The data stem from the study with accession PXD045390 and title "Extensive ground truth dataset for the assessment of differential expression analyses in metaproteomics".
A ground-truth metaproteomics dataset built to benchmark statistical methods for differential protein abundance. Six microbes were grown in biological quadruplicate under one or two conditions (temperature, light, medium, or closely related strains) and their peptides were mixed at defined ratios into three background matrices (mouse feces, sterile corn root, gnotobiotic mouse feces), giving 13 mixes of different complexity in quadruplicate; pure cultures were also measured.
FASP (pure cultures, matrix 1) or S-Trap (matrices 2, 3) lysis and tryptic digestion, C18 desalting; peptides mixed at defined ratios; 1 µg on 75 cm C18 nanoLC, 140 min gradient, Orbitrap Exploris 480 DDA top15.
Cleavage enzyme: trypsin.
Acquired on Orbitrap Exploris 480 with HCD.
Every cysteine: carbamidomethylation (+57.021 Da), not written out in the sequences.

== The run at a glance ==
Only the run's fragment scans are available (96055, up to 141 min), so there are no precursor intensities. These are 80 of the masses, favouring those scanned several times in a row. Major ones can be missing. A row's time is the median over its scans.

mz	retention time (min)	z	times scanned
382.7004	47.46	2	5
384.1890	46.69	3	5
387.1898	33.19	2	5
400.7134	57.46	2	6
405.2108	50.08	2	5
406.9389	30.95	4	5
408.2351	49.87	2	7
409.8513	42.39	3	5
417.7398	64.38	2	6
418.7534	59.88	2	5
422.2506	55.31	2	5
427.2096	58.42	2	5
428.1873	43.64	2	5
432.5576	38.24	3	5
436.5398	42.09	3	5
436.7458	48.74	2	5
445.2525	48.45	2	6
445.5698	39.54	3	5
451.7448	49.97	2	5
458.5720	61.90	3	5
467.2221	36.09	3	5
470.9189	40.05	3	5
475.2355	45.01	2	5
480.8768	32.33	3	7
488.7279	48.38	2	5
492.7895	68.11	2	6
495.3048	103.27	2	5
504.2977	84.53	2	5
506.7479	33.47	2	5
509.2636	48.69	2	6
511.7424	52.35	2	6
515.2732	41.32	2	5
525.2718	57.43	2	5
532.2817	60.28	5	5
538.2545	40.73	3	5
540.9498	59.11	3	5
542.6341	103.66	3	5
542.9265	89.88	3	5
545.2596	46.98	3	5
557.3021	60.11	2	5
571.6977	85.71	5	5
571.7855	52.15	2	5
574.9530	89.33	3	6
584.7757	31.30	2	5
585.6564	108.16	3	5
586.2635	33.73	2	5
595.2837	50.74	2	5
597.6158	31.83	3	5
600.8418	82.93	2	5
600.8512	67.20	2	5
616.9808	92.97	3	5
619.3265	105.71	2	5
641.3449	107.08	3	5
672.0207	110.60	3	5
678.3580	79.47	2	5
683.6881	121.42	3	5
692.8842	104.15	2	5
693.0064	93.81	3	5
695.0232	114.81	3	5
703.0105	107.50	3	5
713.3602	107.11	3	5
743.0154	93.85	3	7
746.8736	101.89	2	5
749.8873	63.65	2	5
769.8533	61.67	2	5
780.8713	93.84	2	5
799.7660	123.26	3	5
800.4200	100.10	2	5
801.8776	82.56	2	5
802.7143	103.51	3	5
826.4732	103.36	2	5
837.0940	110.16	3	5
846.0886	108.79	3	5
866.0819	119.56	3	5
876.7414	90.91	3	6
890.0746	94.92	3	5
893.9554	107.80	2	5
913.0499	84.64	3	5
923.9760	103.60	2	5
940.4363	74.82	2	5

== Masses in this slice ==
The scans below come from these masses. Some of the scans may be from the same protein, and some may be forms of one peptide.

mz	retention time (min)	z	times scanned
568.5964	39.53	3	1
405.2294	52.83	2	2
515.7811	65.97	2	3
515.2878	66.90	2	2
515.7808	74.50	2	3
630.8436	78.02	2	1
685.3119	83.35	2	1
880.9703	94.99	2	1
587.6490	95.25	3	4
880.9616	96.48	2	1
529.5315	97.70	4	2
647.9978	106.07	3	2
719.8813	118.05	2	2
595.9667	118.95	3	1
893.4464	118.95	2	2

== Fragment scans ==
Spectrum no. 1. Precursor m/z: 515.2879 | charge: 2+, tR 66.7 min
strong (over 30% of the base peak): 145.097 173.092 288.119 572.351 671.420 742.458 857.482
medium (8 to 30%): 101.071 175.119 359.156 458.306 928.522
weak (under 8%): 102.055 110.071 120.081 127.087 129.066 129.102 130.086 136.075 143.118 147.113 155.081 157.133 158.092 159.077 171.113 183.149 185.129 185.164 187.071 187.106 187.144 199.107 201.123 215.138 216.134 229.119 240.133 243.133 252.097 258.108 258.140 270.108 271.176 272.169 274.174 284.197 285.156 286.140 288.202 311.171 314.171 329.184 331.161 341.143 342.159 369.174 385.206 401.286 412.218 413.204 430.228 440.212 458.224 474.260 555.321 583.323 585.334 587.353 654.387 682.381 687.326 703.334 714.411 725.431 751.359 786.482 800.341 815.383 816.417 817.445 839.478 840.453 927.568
Peak assignments: 175.119 = y1 +R, 288.202 = y2 +L, 401.286 = y3 +L, 458.306 = y4 +G, 572.351 = y5 +N, 671.420 = y6 +V, 742.458 = y7 +A, 857.482 = y8 +D, 928.522 = y9 +A, 173.092 = b2 +TA, 288.119 = b3 +D, 359.156 = b4 +A, 458.224 = b5 +V, 158.092 = y1-NH3, 271.176 = y2-NH3, 555.321 = y5-NH3, 654.387 = y6-NH3, 725.431 = y7-NH3, 839.478 = y8-H2O, 840.453 = y8-NH3, 155.081 = b2-H2O, 270.108 = b3-H2O, 341.143 = b4-H2O, 440.212 = b5-H2O, 145.097 = a2, 331.161 = a4, 430.228 = a5, 143.118 = int(AV-CO), 159.077 = int(AD-CO), 171.113 = int(AV), 187.071 = int(AD), 258.108 = int(ADA), 284.197 = int(GLL), 285.156 = int(AVN), 286.140 = int(DAV)
Candidate sequences:
1. TADAVNGLLR (0.99)
Protein: Peptidyl-dipeptidase (dcp, Q1MAP5, Rhizobium johnstonii)

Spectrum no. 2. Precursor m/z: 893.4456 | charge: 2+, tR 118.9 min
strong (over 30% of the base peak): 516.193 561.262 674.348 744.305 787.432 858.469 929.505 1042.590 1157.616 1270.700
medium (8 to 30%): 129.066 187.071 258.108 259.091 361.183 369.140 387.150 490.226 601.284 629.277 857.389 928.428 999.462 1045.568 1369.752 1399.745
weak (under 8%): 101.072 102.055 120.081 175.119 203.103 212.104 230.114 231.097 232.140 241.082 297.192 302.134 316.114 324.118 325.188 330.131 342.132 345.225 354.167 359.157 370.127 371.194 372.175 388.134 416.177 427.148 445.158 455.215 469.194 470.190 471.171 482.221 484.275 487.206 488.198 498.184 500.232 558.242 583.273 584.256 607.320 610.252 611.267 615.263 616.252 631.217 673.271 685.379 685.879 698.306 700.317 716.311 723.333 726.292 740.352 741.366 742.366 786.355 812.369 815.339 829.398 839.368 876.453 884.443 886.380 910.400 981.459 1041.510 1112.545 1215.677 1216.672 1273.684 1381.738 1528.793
Peak assignments: 175.119 = y1 +R, 232.140 = y2 +G, 361.183 = y3 +E, 490.226 = y4 +E, 561.262 = y5 +A, 674.348 = y6 +I, 787.432 = y7 +L, 858.469 = y8 +A, 929.505 = y9 +A, 1042.590 = y10 +I, 1157.616 = y11 +D, 1270.700 = y12 +I, 1399.745 = y13 +E, 1528.793 = y14 +E, 129.066 = b2 +AG, 258.108 = b3 +E, 387.150 = b4 +E, 516.193 = b5 +E, 629.277 = b6 +I, 744.305 = b7 +D, 857.389 = b8 +I, 928.428 = b9 +A, 999.462 = b10 +A, 1112.545 = b11 +L, 1381.738 = y13-H2O, 369.140 = b4-H2O, 498.184 = b5-H2O, 611.267 = b6-H2O, 726.292 = b7-H2O, 981.459 = b10-H2O, 101.072 = a2, 230.114 = a3, 359.157 = a4, 488.198 = a5, 601.284 = a6, 716.311 = a7, 829.398 = a8, 884.443 = precursor-H2O^2, 187.071 = int(GE), 231.097 = int(EE-CO), 241.082 = int(EE-H2O), 259.091 = int(EE), 316.114 = int(GEE), 330.131 = int(AEE), 354.167 = int(EEI-H2O), 370.127 = int(EEE-H2O), 371.194 = int(DIAA), 372.175 = int(EEI), 388.134 = int(EEE), 445.158 = int(GEEE), 487.206 = int(EEID), 102.055 = immonium E
Candidate sequences:
1. AGEEEIDIAALIAEEGR (0.99)
Protein: Peptidyl-dipeptidase (dcp, Q1MAP5, Rhizobium johnstonii)

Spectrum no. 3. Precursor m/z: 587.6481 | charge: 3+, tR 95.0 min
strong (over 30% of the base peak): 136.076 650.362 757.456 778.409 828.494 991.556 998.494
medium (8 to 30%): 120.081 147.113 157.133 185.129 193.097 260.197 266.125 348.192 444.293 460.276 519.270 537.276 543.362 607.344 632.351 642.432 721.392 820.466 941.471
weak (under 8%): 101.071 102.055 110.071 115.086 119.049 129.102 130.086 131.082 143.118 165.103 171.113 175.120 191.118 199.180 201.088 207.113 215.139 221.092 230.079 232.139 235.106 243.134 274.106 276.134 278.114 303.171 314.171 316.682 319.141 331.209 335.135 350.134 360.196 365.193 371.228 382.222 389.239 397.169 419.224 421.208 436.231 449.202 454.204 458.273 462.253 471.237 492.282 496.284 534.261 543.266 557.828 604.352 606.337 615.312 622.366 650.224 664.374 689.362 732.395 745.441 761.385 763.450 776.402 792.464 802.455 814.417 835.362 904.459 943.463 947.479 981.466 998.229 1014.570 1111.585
Peak assignments: 147.113 = y1 +K, 260.197 = y2 +L, 389.239 = y3 +E, 460.276 = y4 +A, 607.344 = y5 +F, 721.392 = y6 +N, 778.409 = y7 +G, 941.471 = y8 +Y, 471.237 = y8^2, 998.494 = y9 +G, 1111.585 = y10 +L, 266.125 = b2 +HQ, 365.193 = b3 +V, 436.231 = b4 +A, 537.276 = b5 +T, 650.362 = b6 +L, 763.450 = b7 +L, 382.222 = b7^2, 820.466 = b8 +G, 129.102 = y1-H2O, 130.086 = y1-NH3, 371.228 = y3-H2O, 761.385 = y7-NH3, 981.466 = y9-NH3, 519.270 = b5-H2O, 632.351 = b6-H2O, 316.682 = b6-H2O^2, 745.441 = b7-H2O, 802.455 = b8-H2O, 622.366 = a6, 143.118 = int(VA-CO), 171.113 = int(VA), 193.097 = int(GY-CO), 201.088 = int(AE), 215.139 = int(TL), 221.092 = int(GY), 243.134 = int(EL), 278.114 = int(GYG), 314.171 = int(AEL), 319.141 = int(GNF), 335.135 = int(YGN), 101.071 = immonium Q, 102.055 = immonium E, 110.071 = immonium H, 120.081 = immonium F, 136.076 = immonium Y
Candidate sequences:
1. HQVATLLGYGNFAELK (0.99)
Protein: Peptidyl-dipeptidase (dcp, Q1MAP5, Rhizobium johnstonii)
Probable second peptide in the scan: ALYADVVLVGR/2 at m/z 588.34, with 175.120 = y1, 185.129 = b2, 232.139 = y2, 331.209 = y3, 348.192 = b3, 444.293 = y4, 543.362 = y5, 642.432 = y6, 732.395 = b7, 757.456 = y7, 828.494 = y8, 991.556 = y9

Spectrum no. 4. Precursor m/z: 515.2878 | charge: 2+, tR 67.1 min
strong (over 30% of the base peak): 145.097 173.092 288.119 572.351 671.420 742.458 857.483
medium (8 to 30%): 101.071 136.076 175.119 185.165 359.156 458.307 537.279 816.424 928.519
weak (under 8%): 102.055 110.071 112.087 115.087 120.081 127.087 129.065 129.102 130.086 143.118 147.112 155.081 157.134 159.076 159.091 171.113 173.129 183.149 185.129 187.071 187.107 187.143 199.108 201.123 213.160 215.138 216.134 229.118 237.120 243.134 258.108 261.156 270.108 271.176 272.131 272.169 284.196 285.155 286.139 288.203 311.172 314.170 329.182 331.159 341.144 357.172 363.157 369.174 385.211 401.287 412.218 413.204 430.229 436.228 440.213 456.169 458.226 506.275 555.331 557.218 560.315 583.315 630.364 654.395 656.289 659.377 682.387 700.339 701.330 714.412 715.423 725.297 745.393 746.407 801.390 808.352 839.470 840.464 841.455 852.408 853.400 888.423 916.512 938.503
The same precursor as scan 1 and at about the same time. Recurring here: scan 1's y2, y3, y4, y5, y6, y7, y8 and y9.
Peak assignments: 175.119 = y1 +R, 288.203 = y2 +L, 401.287 = y3 +L, 458.307 = y4 +G, 572.351 = y5 +N, 671.420 = y6 +V, 742.458 = y7 +A, 857.483 = y8 +D, 928.519 = y9 +A, 173.092 = b2 +TA, 288.119 = b3 +D, 359.156 = b4 +A, 458.226 = b5 +V, 271.176 = y2-NH3, 654.395 = y6-NH3, 839.470 = y8-H2O, 840.464 = y8-NH3, 155.081 = b2-H2O, 270.108 = b3-H2O, 341.144 = b4-H2O, 440.213 = b5-H2O, 145.097 = a2, 331.159 = a4, 430.229 = a5, 143.118 = int(AV-CO), 159.076 = int(AD-CO), 171.113 = int(AV), 187.071 = int(AD), 258.108 = int(ADA), 284.196 = int(GLL), 285.155 = int(AVN), 286.139 = int(DAV), 112.087 = immonium R-NH3
Candidate sequences:
1. TADAVNGLLR (0.99)
Protein: Peptidyl-dipeptidase (dcp, Q1MAP5, Rhizobium johnstonii)
Probable second peptide in the scan: TPEDNVSTYTFNR/3 at m/z 515.24, with 199.108 = b2, 436.228 = y3, 537.279 = y4, 557.218 = b5, 656.289 = b6, 700.339 = y5, 801.390 = y6, 888.423 = y7

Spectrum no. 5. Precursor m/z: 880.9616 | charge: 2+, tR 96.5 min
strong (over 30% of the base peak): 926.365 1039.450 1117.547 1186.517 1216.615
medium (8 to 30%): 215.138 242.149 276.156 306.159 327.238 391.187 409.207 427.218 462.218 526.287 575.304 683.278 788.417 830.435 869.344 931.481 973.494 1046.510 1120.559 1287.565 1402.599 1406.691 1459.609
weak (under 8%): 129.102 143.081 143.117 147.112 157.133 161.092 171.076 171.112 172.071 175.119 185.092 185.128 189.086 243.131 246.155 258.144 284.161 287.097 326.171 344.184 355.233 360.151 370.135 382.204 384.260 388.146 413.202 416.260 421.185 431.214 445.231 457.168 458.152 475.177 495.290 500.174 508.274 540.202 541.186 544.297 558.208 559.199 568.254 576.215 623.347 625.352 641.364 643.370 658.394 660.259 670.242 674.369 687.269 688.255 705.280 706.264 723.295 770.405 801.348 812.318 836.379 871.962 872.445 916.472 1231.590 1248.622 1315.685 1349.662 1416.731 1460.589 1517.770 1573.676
Peak assignments: 147.112 = y1 +K, 276.156 = y2 +E, 391.187 = y3 +D, 462.218 = y4 +A, 575.304 = y5 +L, 674.369 = y6 +V, 916.472 = y8 +QN, 1120.559 = y10 +FG, 1248.622 = y11 +Q, 1349.662 = y12 +T, 1406.691 = y13 +G, 185.128 = b2 +LA, 242.149 = b3 +G, 355.233 = b4 +L, 641.364 = b7 +GTQ, 788.417 = b8 +F, 973.494 = b10 +GQ, 129.102 = y1-H2O, 258.144 = y2-H2O, 1231.590 = y11-NH3, 495.290 = b6-H2O, 623.347 = b7-H2O, 770.405 = b8-H2O, 157.133 = a2, 327.238 = a4, 871.962 = precursor-H2O^2, 872.445 = precursor-NH3^2
Candidate sequences:
1. LAGLGTQFGQNVLADEK (0.99)
Protein: Peptidyl-dipeptidase (dcp, Q1MAP5, Rhizobium johnstonii)
Probable second peptide in the scan: STNGDTFLGGEDFDMR/2 at m/z 881.37, with 175.119 = y1, 189.086 = b2, 306.159 = y2, 360.151 = b4, 421.185 = y3, 475.177 = b5, 568.254 = y4, 683.278 = y5, 723.295 = b7, 812.318 = y6, 836.379 = b8, 869.344 = y7, 926.365 = y8, 1039.450 = y9, 1186.517 = y10, 1287.565 = y11, 1402.599 = y12, 1459.609 = y13

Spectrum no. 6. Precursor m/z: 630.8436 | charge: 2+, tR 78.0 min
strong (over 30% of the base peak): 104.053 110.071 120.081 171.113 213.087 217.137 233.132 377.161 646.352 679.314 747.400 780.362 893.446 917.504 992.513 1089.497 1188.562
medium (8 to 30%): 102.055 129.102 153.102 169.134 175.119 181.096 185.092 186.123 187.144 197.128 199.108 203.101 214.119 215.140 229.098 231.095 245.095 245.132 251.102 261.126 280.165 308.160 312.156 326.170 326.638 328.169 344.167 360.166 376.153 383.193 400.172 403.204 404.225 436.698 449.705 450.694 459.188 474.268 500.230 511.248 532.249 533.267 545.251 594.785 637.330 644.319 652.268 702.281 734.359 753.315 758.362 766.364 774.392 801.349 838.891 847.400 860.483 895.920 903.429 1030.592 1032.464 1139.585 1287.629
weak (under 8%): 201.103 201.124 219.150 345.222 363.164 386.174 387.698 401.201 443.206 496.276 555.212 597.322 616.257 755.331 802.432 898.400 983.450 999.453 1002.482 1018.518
Peak assignments: 175.119 = y1 +R, 404.225 = y3 +QT, 533.267 = y4 +E, 646.352 = y5 +L, 747.400 = y6 +T, 860.483 = y7 +L, 917.504 = y8 +G, 1030.592 = y9 +L, 231.095 = b2 +ET, 401.201 = b4 +LG, 213.087 = b2-H2O, 326.170 = b3-H2O, 383.193 = b4-H2O, 496.276 = b5-H2O, 597.322 = b6-H2O, 102.055 = a1, 203.101 = a2
Candidate sequences:
1. ETLGLTLEQTR (0.99)
Protein: Peptidyl-dipeptidase (dcp, Q1MAP5, Rhizobium johnstonii)
Probable second peptide in the scan: TPSDTNHFVLTFENNR/3 at m/z 631.30, with 199.108 = b2, 403.204 = y3, 532.249 = y4, 616.257 = b6, 679.314 = y5, 753.315 = b7, 780.362 = y6, 893.446 = y7, 992.513 = y8, 999.453 = b9, 1139.585 = y9

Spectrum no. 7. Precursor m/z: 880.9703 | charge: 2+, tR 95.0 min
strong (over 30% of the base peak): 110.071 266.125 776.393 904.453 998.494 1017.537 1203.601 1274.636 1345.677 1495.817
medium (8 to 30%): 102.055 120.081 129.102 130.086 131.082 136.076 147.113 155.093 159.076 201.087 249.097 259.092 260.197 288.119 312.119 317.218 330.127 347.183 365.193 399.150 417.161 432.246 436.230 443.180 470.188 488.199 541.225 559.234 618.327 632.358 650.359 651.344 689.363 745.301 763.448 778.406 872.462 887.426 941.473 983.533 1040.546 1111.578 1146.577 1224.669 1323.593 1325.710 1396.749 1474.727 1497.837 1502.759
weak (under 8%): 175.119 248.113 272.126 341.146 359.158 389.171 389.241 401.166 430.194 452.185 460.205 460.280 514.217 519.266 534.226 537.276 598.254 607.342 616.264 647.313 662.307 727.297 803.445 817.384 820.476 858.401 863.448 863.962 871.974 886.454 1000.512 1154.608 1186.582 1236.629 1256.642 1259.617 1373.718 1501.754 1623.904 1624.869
The same neutral mass as scan 3, in a different charge state and at about the same time. Shared peaks include that scan's y2, y3, y4, y5, y7, y8, y9 and y10.
Peak assignments: 147.113 = y1 +K, 260.197 = y2 +L, 389.241 = y3 +E, 460.280 = y4 +A, 607.342 = y5 +F, 778.406 = y7 +GN, 941.473 = y8 +Y, 998.494 = y9 +G, 1111.578 = y10 +L, 1224.669 = y11 +L, 1325.710 = y12 +T, 1396.749 = y13 +A, 1495.817 = y14 +V, 1623.904 = y15 +Q, 266.125 = b2 +HQ, 365.193 = b3 +V, 436.230 = b4 +A, 537.276 = b5 +T, 650.359 = b6 +L, 763.448 = b7 +L, 820.476 = b8 +G, 983.533 = b9 +Y, 1040.546 = b10 +G, 1154.608 = b11 +N, 651.344 = b12^2 +F, 1501.754 = b14 +AE, 129.102 = y1-H2O, 130.086 = y1-NH3, 248.113 = b2-H2O, 249.097 = b2-NH3, 347.183 = b3-H2O, 519.266 = b5-H2O, 632.358 = b6-H2O, 803.445 = b8-NH3, 871.974 = precursor-H2O^2, 872.462 = precursor-NH3^2, 201.087 = int(AE), 102.055 = immonium E, 110.071 = immonium H, 120.081 = immonium F, 136.076 = immonium Y, 1502.759 = b14 isotope
Candidate sequences:
1. HQVATLLGYGNFAELK (0.99)
Protein: Peptidyl-dipeptidase (dcp, Q1MAP5, Rhizobium johnstonii)
Probable second peptide in the scan: SAEEAAGEIQSAWDGIK/2 at m/z 881.42, with 159.076 = b2, 288.119 = b3, 317.218 = y3, 417.161 = b4, 432.246 = y4, 488.199 = b5, 559.234 = b6, 618.327 = y5, 689.363 = y6, 745.301 = b8, 776.393 = y7, 904.453 = y8, 1017.537 = y9, 1146.577 = y10, 1203.601 = y11, 1274.636 = y12, 1345.677 = y13, 1474.727 = y14

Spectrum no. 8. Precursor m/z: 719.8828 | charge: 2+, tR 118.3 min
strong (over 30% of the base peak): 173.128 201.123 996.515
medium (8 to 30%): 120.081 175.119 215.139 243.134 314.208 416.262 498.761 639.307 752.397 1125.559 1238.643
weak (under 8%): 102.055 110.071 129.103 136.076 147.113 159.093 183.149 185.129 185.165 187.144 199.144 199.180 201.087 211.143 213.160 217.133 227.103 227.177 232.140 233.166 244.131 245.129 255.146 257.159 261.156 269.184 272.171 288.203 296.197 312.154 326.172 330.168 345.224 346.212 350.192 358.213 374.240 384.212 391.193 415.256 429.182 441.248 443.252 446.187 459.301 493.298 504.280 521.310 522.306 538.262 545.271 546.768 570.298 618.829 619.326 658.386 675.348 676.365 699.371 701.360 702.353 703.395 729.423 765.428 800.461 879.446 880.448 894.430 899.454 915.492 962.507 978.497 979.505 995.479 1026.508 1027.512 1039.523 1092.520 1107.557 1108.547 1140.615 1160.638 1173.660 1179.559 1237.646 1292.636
Peak assignments: 175.119 = y1 +R, 391.193 = y3 +SE, 538.262 = y4 +F, 639.307 = y5 +T, 752.397 = y6 +L, 899.454 = y7 +F, 996.515 = y8 +P, 498.761 = y8^2, 1125.559 = y9 +E, 1238.643 = y10 +I, 676.365 = y11^2 +I, 201.123 = b2 +SI, 314.208 = b3 +I, 443.252 = b4 +E, 800.461 = b7 +PFL, 978.497 = y8-H2O, 1107.557 = y9-H2O, 296.197 = b3-H2O, 173.128 = a2, 415.256 = a4, 187.144 = int(LT-CO), 199.180 = int(II-CO), 215.139 = int(LT), 217.133 = int(PF-CO), 227.103 = int(EP), 227.177 = int(II), 243.134 = int(IE), 245.129 = int(PF), 358.213 = int(PFL), 102.055 = immonium E, 120.081 = immonium F
Candidate sequences:
1. SIIEPFLTFSER (0.99)
Protein: Peptidyl-dipeptidase (dcp, Q1MAP5, Rhizobium johnstonii)
Probable second peptide in the scan: PIDILM(+15.99)PALSPTMEEGTLSK/3 at m/z 720.37, with 147.113 = y1, 211.143 = b2, 326.172 = b3, 699.371 = b6, 894.430 = y8, 1092.520 = y10, 1179.559 = y11, 1292.636 = y12

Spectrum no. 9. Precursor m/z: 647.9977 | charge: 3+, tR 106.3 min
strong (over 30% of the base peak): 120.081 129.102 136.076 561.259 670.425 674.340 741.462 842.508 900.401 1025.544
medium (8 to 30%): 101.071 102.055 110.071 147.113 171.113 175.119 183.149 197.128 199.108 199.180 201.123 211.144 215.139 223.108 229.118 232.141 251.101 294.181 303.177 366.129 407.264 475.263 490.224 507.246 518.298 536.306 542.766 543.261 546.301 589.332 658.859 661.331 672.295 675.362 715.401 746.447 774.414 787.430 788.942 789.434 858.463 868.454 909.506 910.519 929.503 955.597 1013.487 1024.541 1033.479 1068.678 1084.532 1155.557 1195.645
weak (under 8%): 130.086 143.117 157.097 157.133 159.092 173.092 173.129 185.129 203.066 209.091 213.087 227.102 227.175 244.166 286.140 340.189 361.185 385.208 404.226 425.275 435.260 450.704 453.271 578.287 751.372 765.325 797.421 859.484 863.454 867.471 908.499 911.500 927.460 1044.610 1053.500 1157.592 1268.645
Compared with scan 2, the neutral mass is about 156.09 Da heavier. Shared peaks include that scan's y2, y3, y4, y5, y6, y7, y8 and y9. Shifted by that mass: scan 2's b5 to 672.295 (b6 here), b7 to 900.401 (b8 here), b8 to 1013.487 (b9 here), b9 to 1084.532 (b10 here), b10 to 1155.557 (b11 here).
Peak assignments: 175.119 = y1 +R, 232.141 = y2 +G, 361.185 = y3 +E, 490.224 = y4 +E, 561.259 = y5 +A, 674.340 = y6 +I, 787.430 = y7 +L, 858.463 = y8 +A, 929.503 = y9 +A, 543.261 = b5, 672.295 = b6 +E, 900.401 = b8 +ID, 450.704 = b8^2, 1013.487 = b9 +I, 507.246 = b9^2, 1084.532 = b10 +A, 542.766 = b10^2, 1155.557 = b11 +A, 578.287 = b11^2, 1268.645 = b12 +L, 385.208 = y7-H2O^2, 911.500 = y9-H2O, 1025.544 = y10-NH3, 102.055 = immonium E
Candidate sequences:
1. RAGEEEIDIAALIAEEGR (0.99)
Protein: Peptidyl-dipeptidase (dcp, Q1MAP5, Rhizobium johnstonii)

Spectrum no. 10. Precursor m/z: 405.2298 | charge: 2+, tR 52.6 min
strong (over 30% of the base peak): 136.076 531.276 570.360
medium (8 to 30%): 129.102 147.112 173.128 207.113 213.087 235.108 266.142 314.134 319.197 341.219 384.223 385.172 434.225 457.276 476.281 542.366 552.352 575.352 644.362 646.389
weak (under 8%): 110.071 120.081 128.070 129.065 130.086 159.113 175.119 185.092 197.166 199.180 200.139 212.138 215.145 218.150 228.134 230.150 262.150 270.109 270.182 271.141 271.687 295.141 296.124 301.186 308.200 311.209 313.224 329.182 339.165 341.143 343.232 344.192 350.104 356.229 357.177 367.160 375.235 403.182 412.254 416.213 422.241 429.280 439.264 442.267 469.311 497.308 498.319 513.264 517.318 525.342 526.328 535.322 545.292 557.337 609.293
Peak assignments: 175.119 = y1 +R, 262.150 = y2 +S, 375.235 = y3 +L, 476.281 = y4 +T, 575.352 = y5 +V, 646.389 = y6 +A, 235.108 = b2 +YA, 557.337 = y5-H2O, 207.113 = a2, 136.076 = immonium Y
Candidate sequences:
1. YAVTLSR (0.99)
Protein: Peptidyl-dipeptidase (dcp, Q1MAP5, Rhizobium johnstonii)
Probable second peptide in the scan: TKGGIIIPDTAK/3 at m/z 405.24, with 147.112 = y1, 218.150 = y2, 230.150 = b2, 319.197 = y3, 344.192 = b4, 434.225 = y4, 457.276 = b5, 531.276 = y5, 570.360 = b6, 644.362 = y6

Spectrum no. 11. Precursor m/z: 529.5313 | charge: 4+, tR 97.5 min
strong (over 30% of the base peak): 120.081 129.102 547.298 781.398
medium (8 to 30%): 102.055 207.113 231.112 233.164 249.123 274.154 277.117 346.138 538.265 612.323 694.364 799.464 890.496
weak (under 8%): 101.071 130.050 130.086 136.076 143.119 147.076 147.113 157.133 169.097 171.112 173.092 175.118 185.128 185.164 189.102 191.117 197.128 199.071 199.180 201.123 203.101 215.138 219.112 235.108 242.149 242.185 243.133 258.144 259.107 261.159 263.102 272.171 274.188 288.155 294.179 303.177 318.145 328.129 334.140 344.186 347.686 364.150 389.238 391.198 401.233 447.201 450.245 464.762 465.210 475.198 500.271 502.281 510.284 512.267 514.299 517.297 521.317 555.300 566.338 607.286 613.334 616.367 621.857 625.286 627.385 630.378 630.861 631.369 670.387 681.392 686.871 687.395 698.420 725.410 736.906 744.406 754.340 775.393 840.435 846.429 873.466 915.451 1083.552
Peak assignments: 147.113 = y1 +K, 389.238 = y3 +LE, 517.297 = y4 +Q, 630.378 = y5 +L, 890.496 = y7 +PY, 566.338 = y9^2 +LK, 630.861 = y10^2 +E, 681.392 = y11^2 +T, 391.198 = b3 +KFD, 538.265 = b4 +F, 754.340 = b6 +SE, 129.102 = y1-H2O, 130.086 = y1-NH3, 258.144 = y2-H2O, 500.271 = y4-NH3, 873.466 = y7-NH3, 621.857 = y10-H2O^2, 736.906 = y12-H2O^2, 607.286 = b5-H2O, 101.071 = immonium Q, 102.055 = immonium E, 120.081 = immonium F, 136.076 = immonium Y
Candidate sequences:
1. KFDFSETELKPYLQLEK (0.99)
Protein: Peptidyl-dipeptidase (dcp, Q1MAP5, Rhizobium johnstonii)
Probable second peptide in the scan: EFSFPFRQ/2 at m/z 529.26, with 147.076 = y1, 277.117 = b2, 303.177 = y2, 364.150 = b3, 450.245 = y3, 547.298 = y4, 694.364 = y5, 781.398 = y6

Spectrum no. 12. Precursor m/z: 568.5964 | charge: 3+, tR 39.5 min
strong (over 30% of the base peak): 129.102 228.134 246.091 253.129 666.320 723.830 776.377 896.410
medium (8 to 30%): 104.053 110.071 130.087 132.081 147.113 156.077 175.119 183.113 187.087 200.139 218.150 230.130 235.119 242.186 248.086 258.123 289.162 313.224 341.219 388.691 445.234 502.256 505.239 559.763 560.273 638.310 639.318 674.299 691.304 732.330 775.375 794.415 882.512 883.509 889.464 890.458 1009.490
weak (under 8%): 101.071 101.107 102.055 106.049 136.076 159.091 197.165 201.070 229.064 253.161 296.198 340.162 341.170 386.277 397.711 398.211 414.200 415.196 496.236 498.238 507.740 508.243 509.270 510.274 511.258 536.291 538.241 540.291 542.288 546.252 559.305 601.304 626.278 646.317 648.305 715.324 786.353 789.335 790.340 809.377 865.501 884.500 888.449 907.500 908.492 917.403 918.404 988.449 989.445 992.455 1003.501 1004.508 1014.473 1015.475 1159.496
Peak assignments: 175.119 = y1 +R, 289.162 = y2 +N, 505.239 = y4 +TD, 691.304 = y6 +GE, 674.299 = y12^2, 723.830 = y13^2 +V, 258.123 = b2 +AW, 715.324 = y13-NH3^2, 498.238 = b9-H2O^2, 230.130 = a2, 102.055 = immonium E, 159.091 = immonium W
Candidate sequences:
1. AWVARGENEGETDNR (0.60)
Protein: Peptidyl-dipeptidase (dcp, Q1MAP5, Rhizobium johnstonii), if the peptide is right
Probable second peptide in the scan: MNIHEYQAK/2 at m/z 567.27, with 147.113 = y1, 218.150 = y2, 246.091 = b2, 496.236 = b4, 509.270 = y4, 638.310 = y5, 775.375 = y6

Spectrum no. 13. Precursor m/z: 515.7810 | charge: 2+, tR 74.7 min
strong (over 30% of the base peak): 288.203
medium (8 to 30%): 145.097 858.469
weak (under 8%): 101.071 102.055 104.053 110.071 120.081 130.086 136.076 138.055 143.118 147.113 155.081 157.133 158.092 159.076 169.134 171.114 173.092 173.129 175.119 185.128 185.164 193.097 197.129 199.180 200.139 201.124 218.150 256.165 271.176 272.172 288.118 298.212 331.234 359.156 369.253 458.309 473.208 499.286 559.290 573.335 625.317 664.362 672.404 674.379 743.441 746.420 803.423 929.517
Compared with scan 1, this peptide measures about 0.99 Da heavier. Shared peaks include that scan's b2, b3, b4, y1, y2 and y4. Moved by the same mass: scan 1's y5 to 573.335, y6 to 672.404, y7 to 743.441, y8 to 858.469.
Peak assignments: 175.119 = y1 +R, 288.203 = y2 +L, 458.309 = y4 +GL, 573.335 = y5 +N(+0.98), 672.404 = y6 +V, 743.441 = y7 +A, 858.469 = y8 +D, 173.092 = b2 +TA, 288.118 = b3 +D, 359.156 = b4 +A, 158.092 = y1-NH3, 271.176 = y2-NH3, 155.081 = b2-H2O, 145.097 = a2, 143.118 = int(AV-CO), 171.114 = int(AV)
Candidate sequences:
1. TADAVN(+0.98)GLLR (0.99)
Protein: Peptidyl-dipeptidase (dcp, Q1MAP5, Rhizobium johnstonii)

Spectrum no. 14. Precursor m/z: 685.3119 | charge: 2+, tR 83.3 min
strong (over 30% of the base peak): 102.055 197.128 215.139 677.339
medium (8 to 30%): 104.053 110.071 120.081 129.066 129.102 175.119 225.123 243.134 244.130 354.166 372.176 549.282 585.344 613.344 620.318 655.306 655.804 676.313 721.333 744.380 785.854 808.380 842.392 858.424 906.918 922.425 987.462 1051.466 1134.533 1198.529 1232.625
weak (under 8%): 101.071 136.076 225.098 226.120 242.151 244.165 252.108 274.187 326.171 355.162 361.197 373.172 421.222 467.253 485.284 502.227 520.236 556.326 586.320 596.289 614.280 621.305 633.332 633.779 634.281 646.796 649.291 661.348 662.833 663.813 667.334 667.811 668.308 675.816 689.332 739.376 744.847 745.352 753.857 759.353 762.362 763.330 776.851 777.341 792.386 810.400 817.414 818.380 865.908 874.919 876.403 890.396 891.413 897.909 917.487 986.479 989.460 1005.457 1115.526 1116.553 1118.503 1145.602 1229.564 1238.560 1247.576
Peak assignments: 175.119 = y1 +R, 361.197 = y2 +W, 759.353 = y5 +PWD, 890.396 = y6 +M, 989.460 = y7 +V, 1118.503 = y8 +E, 252.108 = b2 +NH, 676.313 = precursor-H2O^2, 102.055 = immonium E, 104.053 = immonium M, 110.071 = immonium H
Candidate sequences:
1. NHEVMPWDWR (0.90)
Protein: Peptidyl-dipeptidase (dcp, Q1MAP5, Rhizobium johnstonii)
Probable second peptide in the scan: EIELEDKFENMGAQM(+15.99)VR/3 at m/z 685.66, with 243.134 = b2, 274.187 = y2, 372.176 = b3, 421.222 = y3, 549.282 = y4, 620.318 = y5, 677.339 = y6, 808.380 = y7, 922.425 = y8, 1051.466 = y9, 1198.529 = y10, 1247.576 = b10

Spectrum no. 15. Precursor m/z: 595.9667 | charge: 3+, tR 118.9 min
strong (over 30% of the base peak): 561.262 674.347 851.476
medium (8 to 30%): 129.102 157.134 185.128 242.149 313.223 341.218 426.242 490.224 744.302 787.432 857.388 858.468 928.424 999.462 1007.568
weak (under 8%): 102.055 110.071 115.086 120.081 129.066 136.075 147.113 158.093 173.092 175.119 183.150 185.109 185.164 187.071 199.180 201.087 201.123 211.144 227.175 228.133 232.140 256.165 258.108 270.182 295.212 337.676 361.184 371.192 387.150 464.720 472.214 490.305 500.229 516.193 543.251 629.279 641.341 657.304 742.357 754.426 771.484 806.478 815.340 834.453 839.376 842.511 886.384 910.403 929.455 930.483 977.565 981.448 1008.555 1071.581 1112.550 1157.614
Same neutral mass as scan 2, at another charge and at about the same time. Shared peaks include that scan's y2, y3, y4, y5, y6, y7, y8 and y11.
Peak assignments: 175.119 = y1 +R, 232.140 = y2 +G, 361.184 = y3 +E, 490.224 = y4 +E, 561.262 = y5 +A, 674.347 = y6 +I, 337.676 = y6^2, 787.432 = y7 +L, 858.468 = y8 +A, 1157.614 = y11 +DIA, 129.066 = b2 +AG, 258.108 = b3 +E, 387.150 = b4 +E, 516.193 = b5 +E, 629.279 = b6 +I, 744.302 = b7 +D, 857.388 = b8 +I, 928.424 = b9 +A, 999.462 = b10 +A, 1112.550 = b11 +L, 158.093 = y1-NH3, 472.214 = y4-H2O, 543.251 = y5-H2O, 839.376 = b8-H2O, 981.448 = b10-H2O, 173.092 = int(AE-CO), 187.071 = int(GE), 199.180 = int(LI-CO), 201.087 = int(AE), 227.175 = int(LI), 256.165 = int(IAA), 371.192 = int(DIAA), 102.055 = immonium E
Candidate sequences:
1. AGEEEIDIAALIAEEGR (0.99)
Protein: Peptidyl-dipeptidase (dcp, Q1MAP5, Rhizobium johnstonii)
Probable second peptide in the scan: ALGVPLTAFFR/2 at m/z 596.35, with 185.128 = b2, 242.149 = b3, 341.218 = b4, 641.341 = y5, 754.426 = y6, 851.476 = y7, 1007.568 = y9

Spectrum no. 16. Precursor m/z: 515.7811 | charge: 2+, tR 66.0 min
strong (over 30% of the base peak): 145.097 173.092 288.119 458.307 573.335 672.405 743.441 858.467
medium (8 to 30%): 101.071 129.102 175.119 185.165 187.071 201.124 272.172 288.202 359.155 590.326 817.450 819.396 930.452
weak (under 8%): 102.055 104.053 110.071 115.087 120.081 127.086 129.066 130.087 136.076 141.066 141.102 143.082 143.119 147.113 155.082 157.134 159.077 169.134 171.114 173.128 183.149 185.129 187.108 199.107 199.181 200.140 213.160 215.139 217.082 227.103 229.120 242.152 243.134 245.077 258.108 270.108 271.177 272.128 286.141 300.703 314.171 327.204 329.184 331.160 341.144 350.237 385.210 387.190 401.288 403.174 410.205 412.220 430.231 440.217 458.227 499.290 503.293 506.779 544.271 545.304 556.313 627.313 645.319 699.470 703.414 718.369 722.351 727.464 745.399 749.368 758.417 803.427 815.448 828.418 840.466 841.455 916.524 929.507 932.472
Same precursor as scan 13, but 9 min earlier. The peaks in common include scan 13's b4, y1, y2, y4, y5, y6, y7 and y8.
Peak assignments: 175.119 = y1 +R, 288.202 = y2 +L, 401.288 = y3 +L, 458.307 = y4 +G, 573.335 = y5 +N(+0.98), 672.405 = y6 +V, 743.441 = y7 +A, 858.467 = y8 +D, 929.507 = y9 +A, 173.092 = b2 +TA, 288.119 = b3 +D, 359.155 = b4 +A, 458.227 = b5 +V, 271.177 = y2-NH3, 556.313 = y5-NH3, 155.082 = b2-H2O, 270.108 = b3-H2O, 341.144 = b4-H2O, 440.217 = b5-H2O, 145.097 = a2, 331.160 = a4, 430.231 = a5, 506.779 = precursor-H2O^2, 143.119 = int(AV-CO), 159.077 = int(AD-CO), 171.114 = int(AV), 187.071 = int(AD), 258.108 = int(ADA), 286.141 = int(DAV), 385.210 = int(VN(+0.98)GL)
Candidate sequences:
1. TADAVN(+0.98)GLLR (0.99)
Protein: Peptidyl-dipeptidase (dcp, Q1MAP5, Rhizobium johnstonii)

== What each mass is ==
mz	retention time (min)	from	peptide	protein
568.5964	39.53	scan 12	AWVARGENEGETDNR (uncertain)	dcp, if the peptide is right
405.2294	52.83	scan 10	YAVTLSR	dcp
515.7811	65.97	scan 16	TADAVN(+0.98)GLLR	dcp
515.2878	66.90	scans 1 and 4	TADAVNGLLR	dcp
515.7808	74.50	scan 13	TADAVN(+0.98)GLLR	dcp
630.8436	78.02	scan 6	ETLGLTLEQTR	dcp
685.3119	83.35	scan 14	NHEVMPWDWR	dcp
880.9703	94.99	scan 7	HQVATLLGYGNFAELK	dcp
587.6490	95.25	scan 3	HQVATLLGYGNFAELK	dcp
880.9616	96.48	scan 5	LAGLGTQFGQNVLADEK	dcp
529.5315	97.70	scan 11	KFDFSETELKPYLQLEK	dcp
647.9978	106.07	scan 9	RAGEEEIDIAALIAEEGR	dcp
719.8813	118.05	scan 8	SIIEPFLTFSER	dcp
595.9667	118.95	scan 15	AGEEEIDIAALIAEEGR	dcp
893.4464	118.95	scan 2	AGEEEIDIAALIAEEGR	dcp

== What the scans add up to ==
- Scans 1, 2, 3, 4, 5, 6, 7, 8, 9, 10, 11, 13, 14, 15 and 16: 10 peptides of Peptidyl-dipeptidase (dcp, Q1MAP5, Rhizobium johnstonii). These scans cover residues 127-137, 168-184, 220-238, 273-288, 296-305, 314-341 and 351-367 of its 695 residues. Scan 12 may belong here too.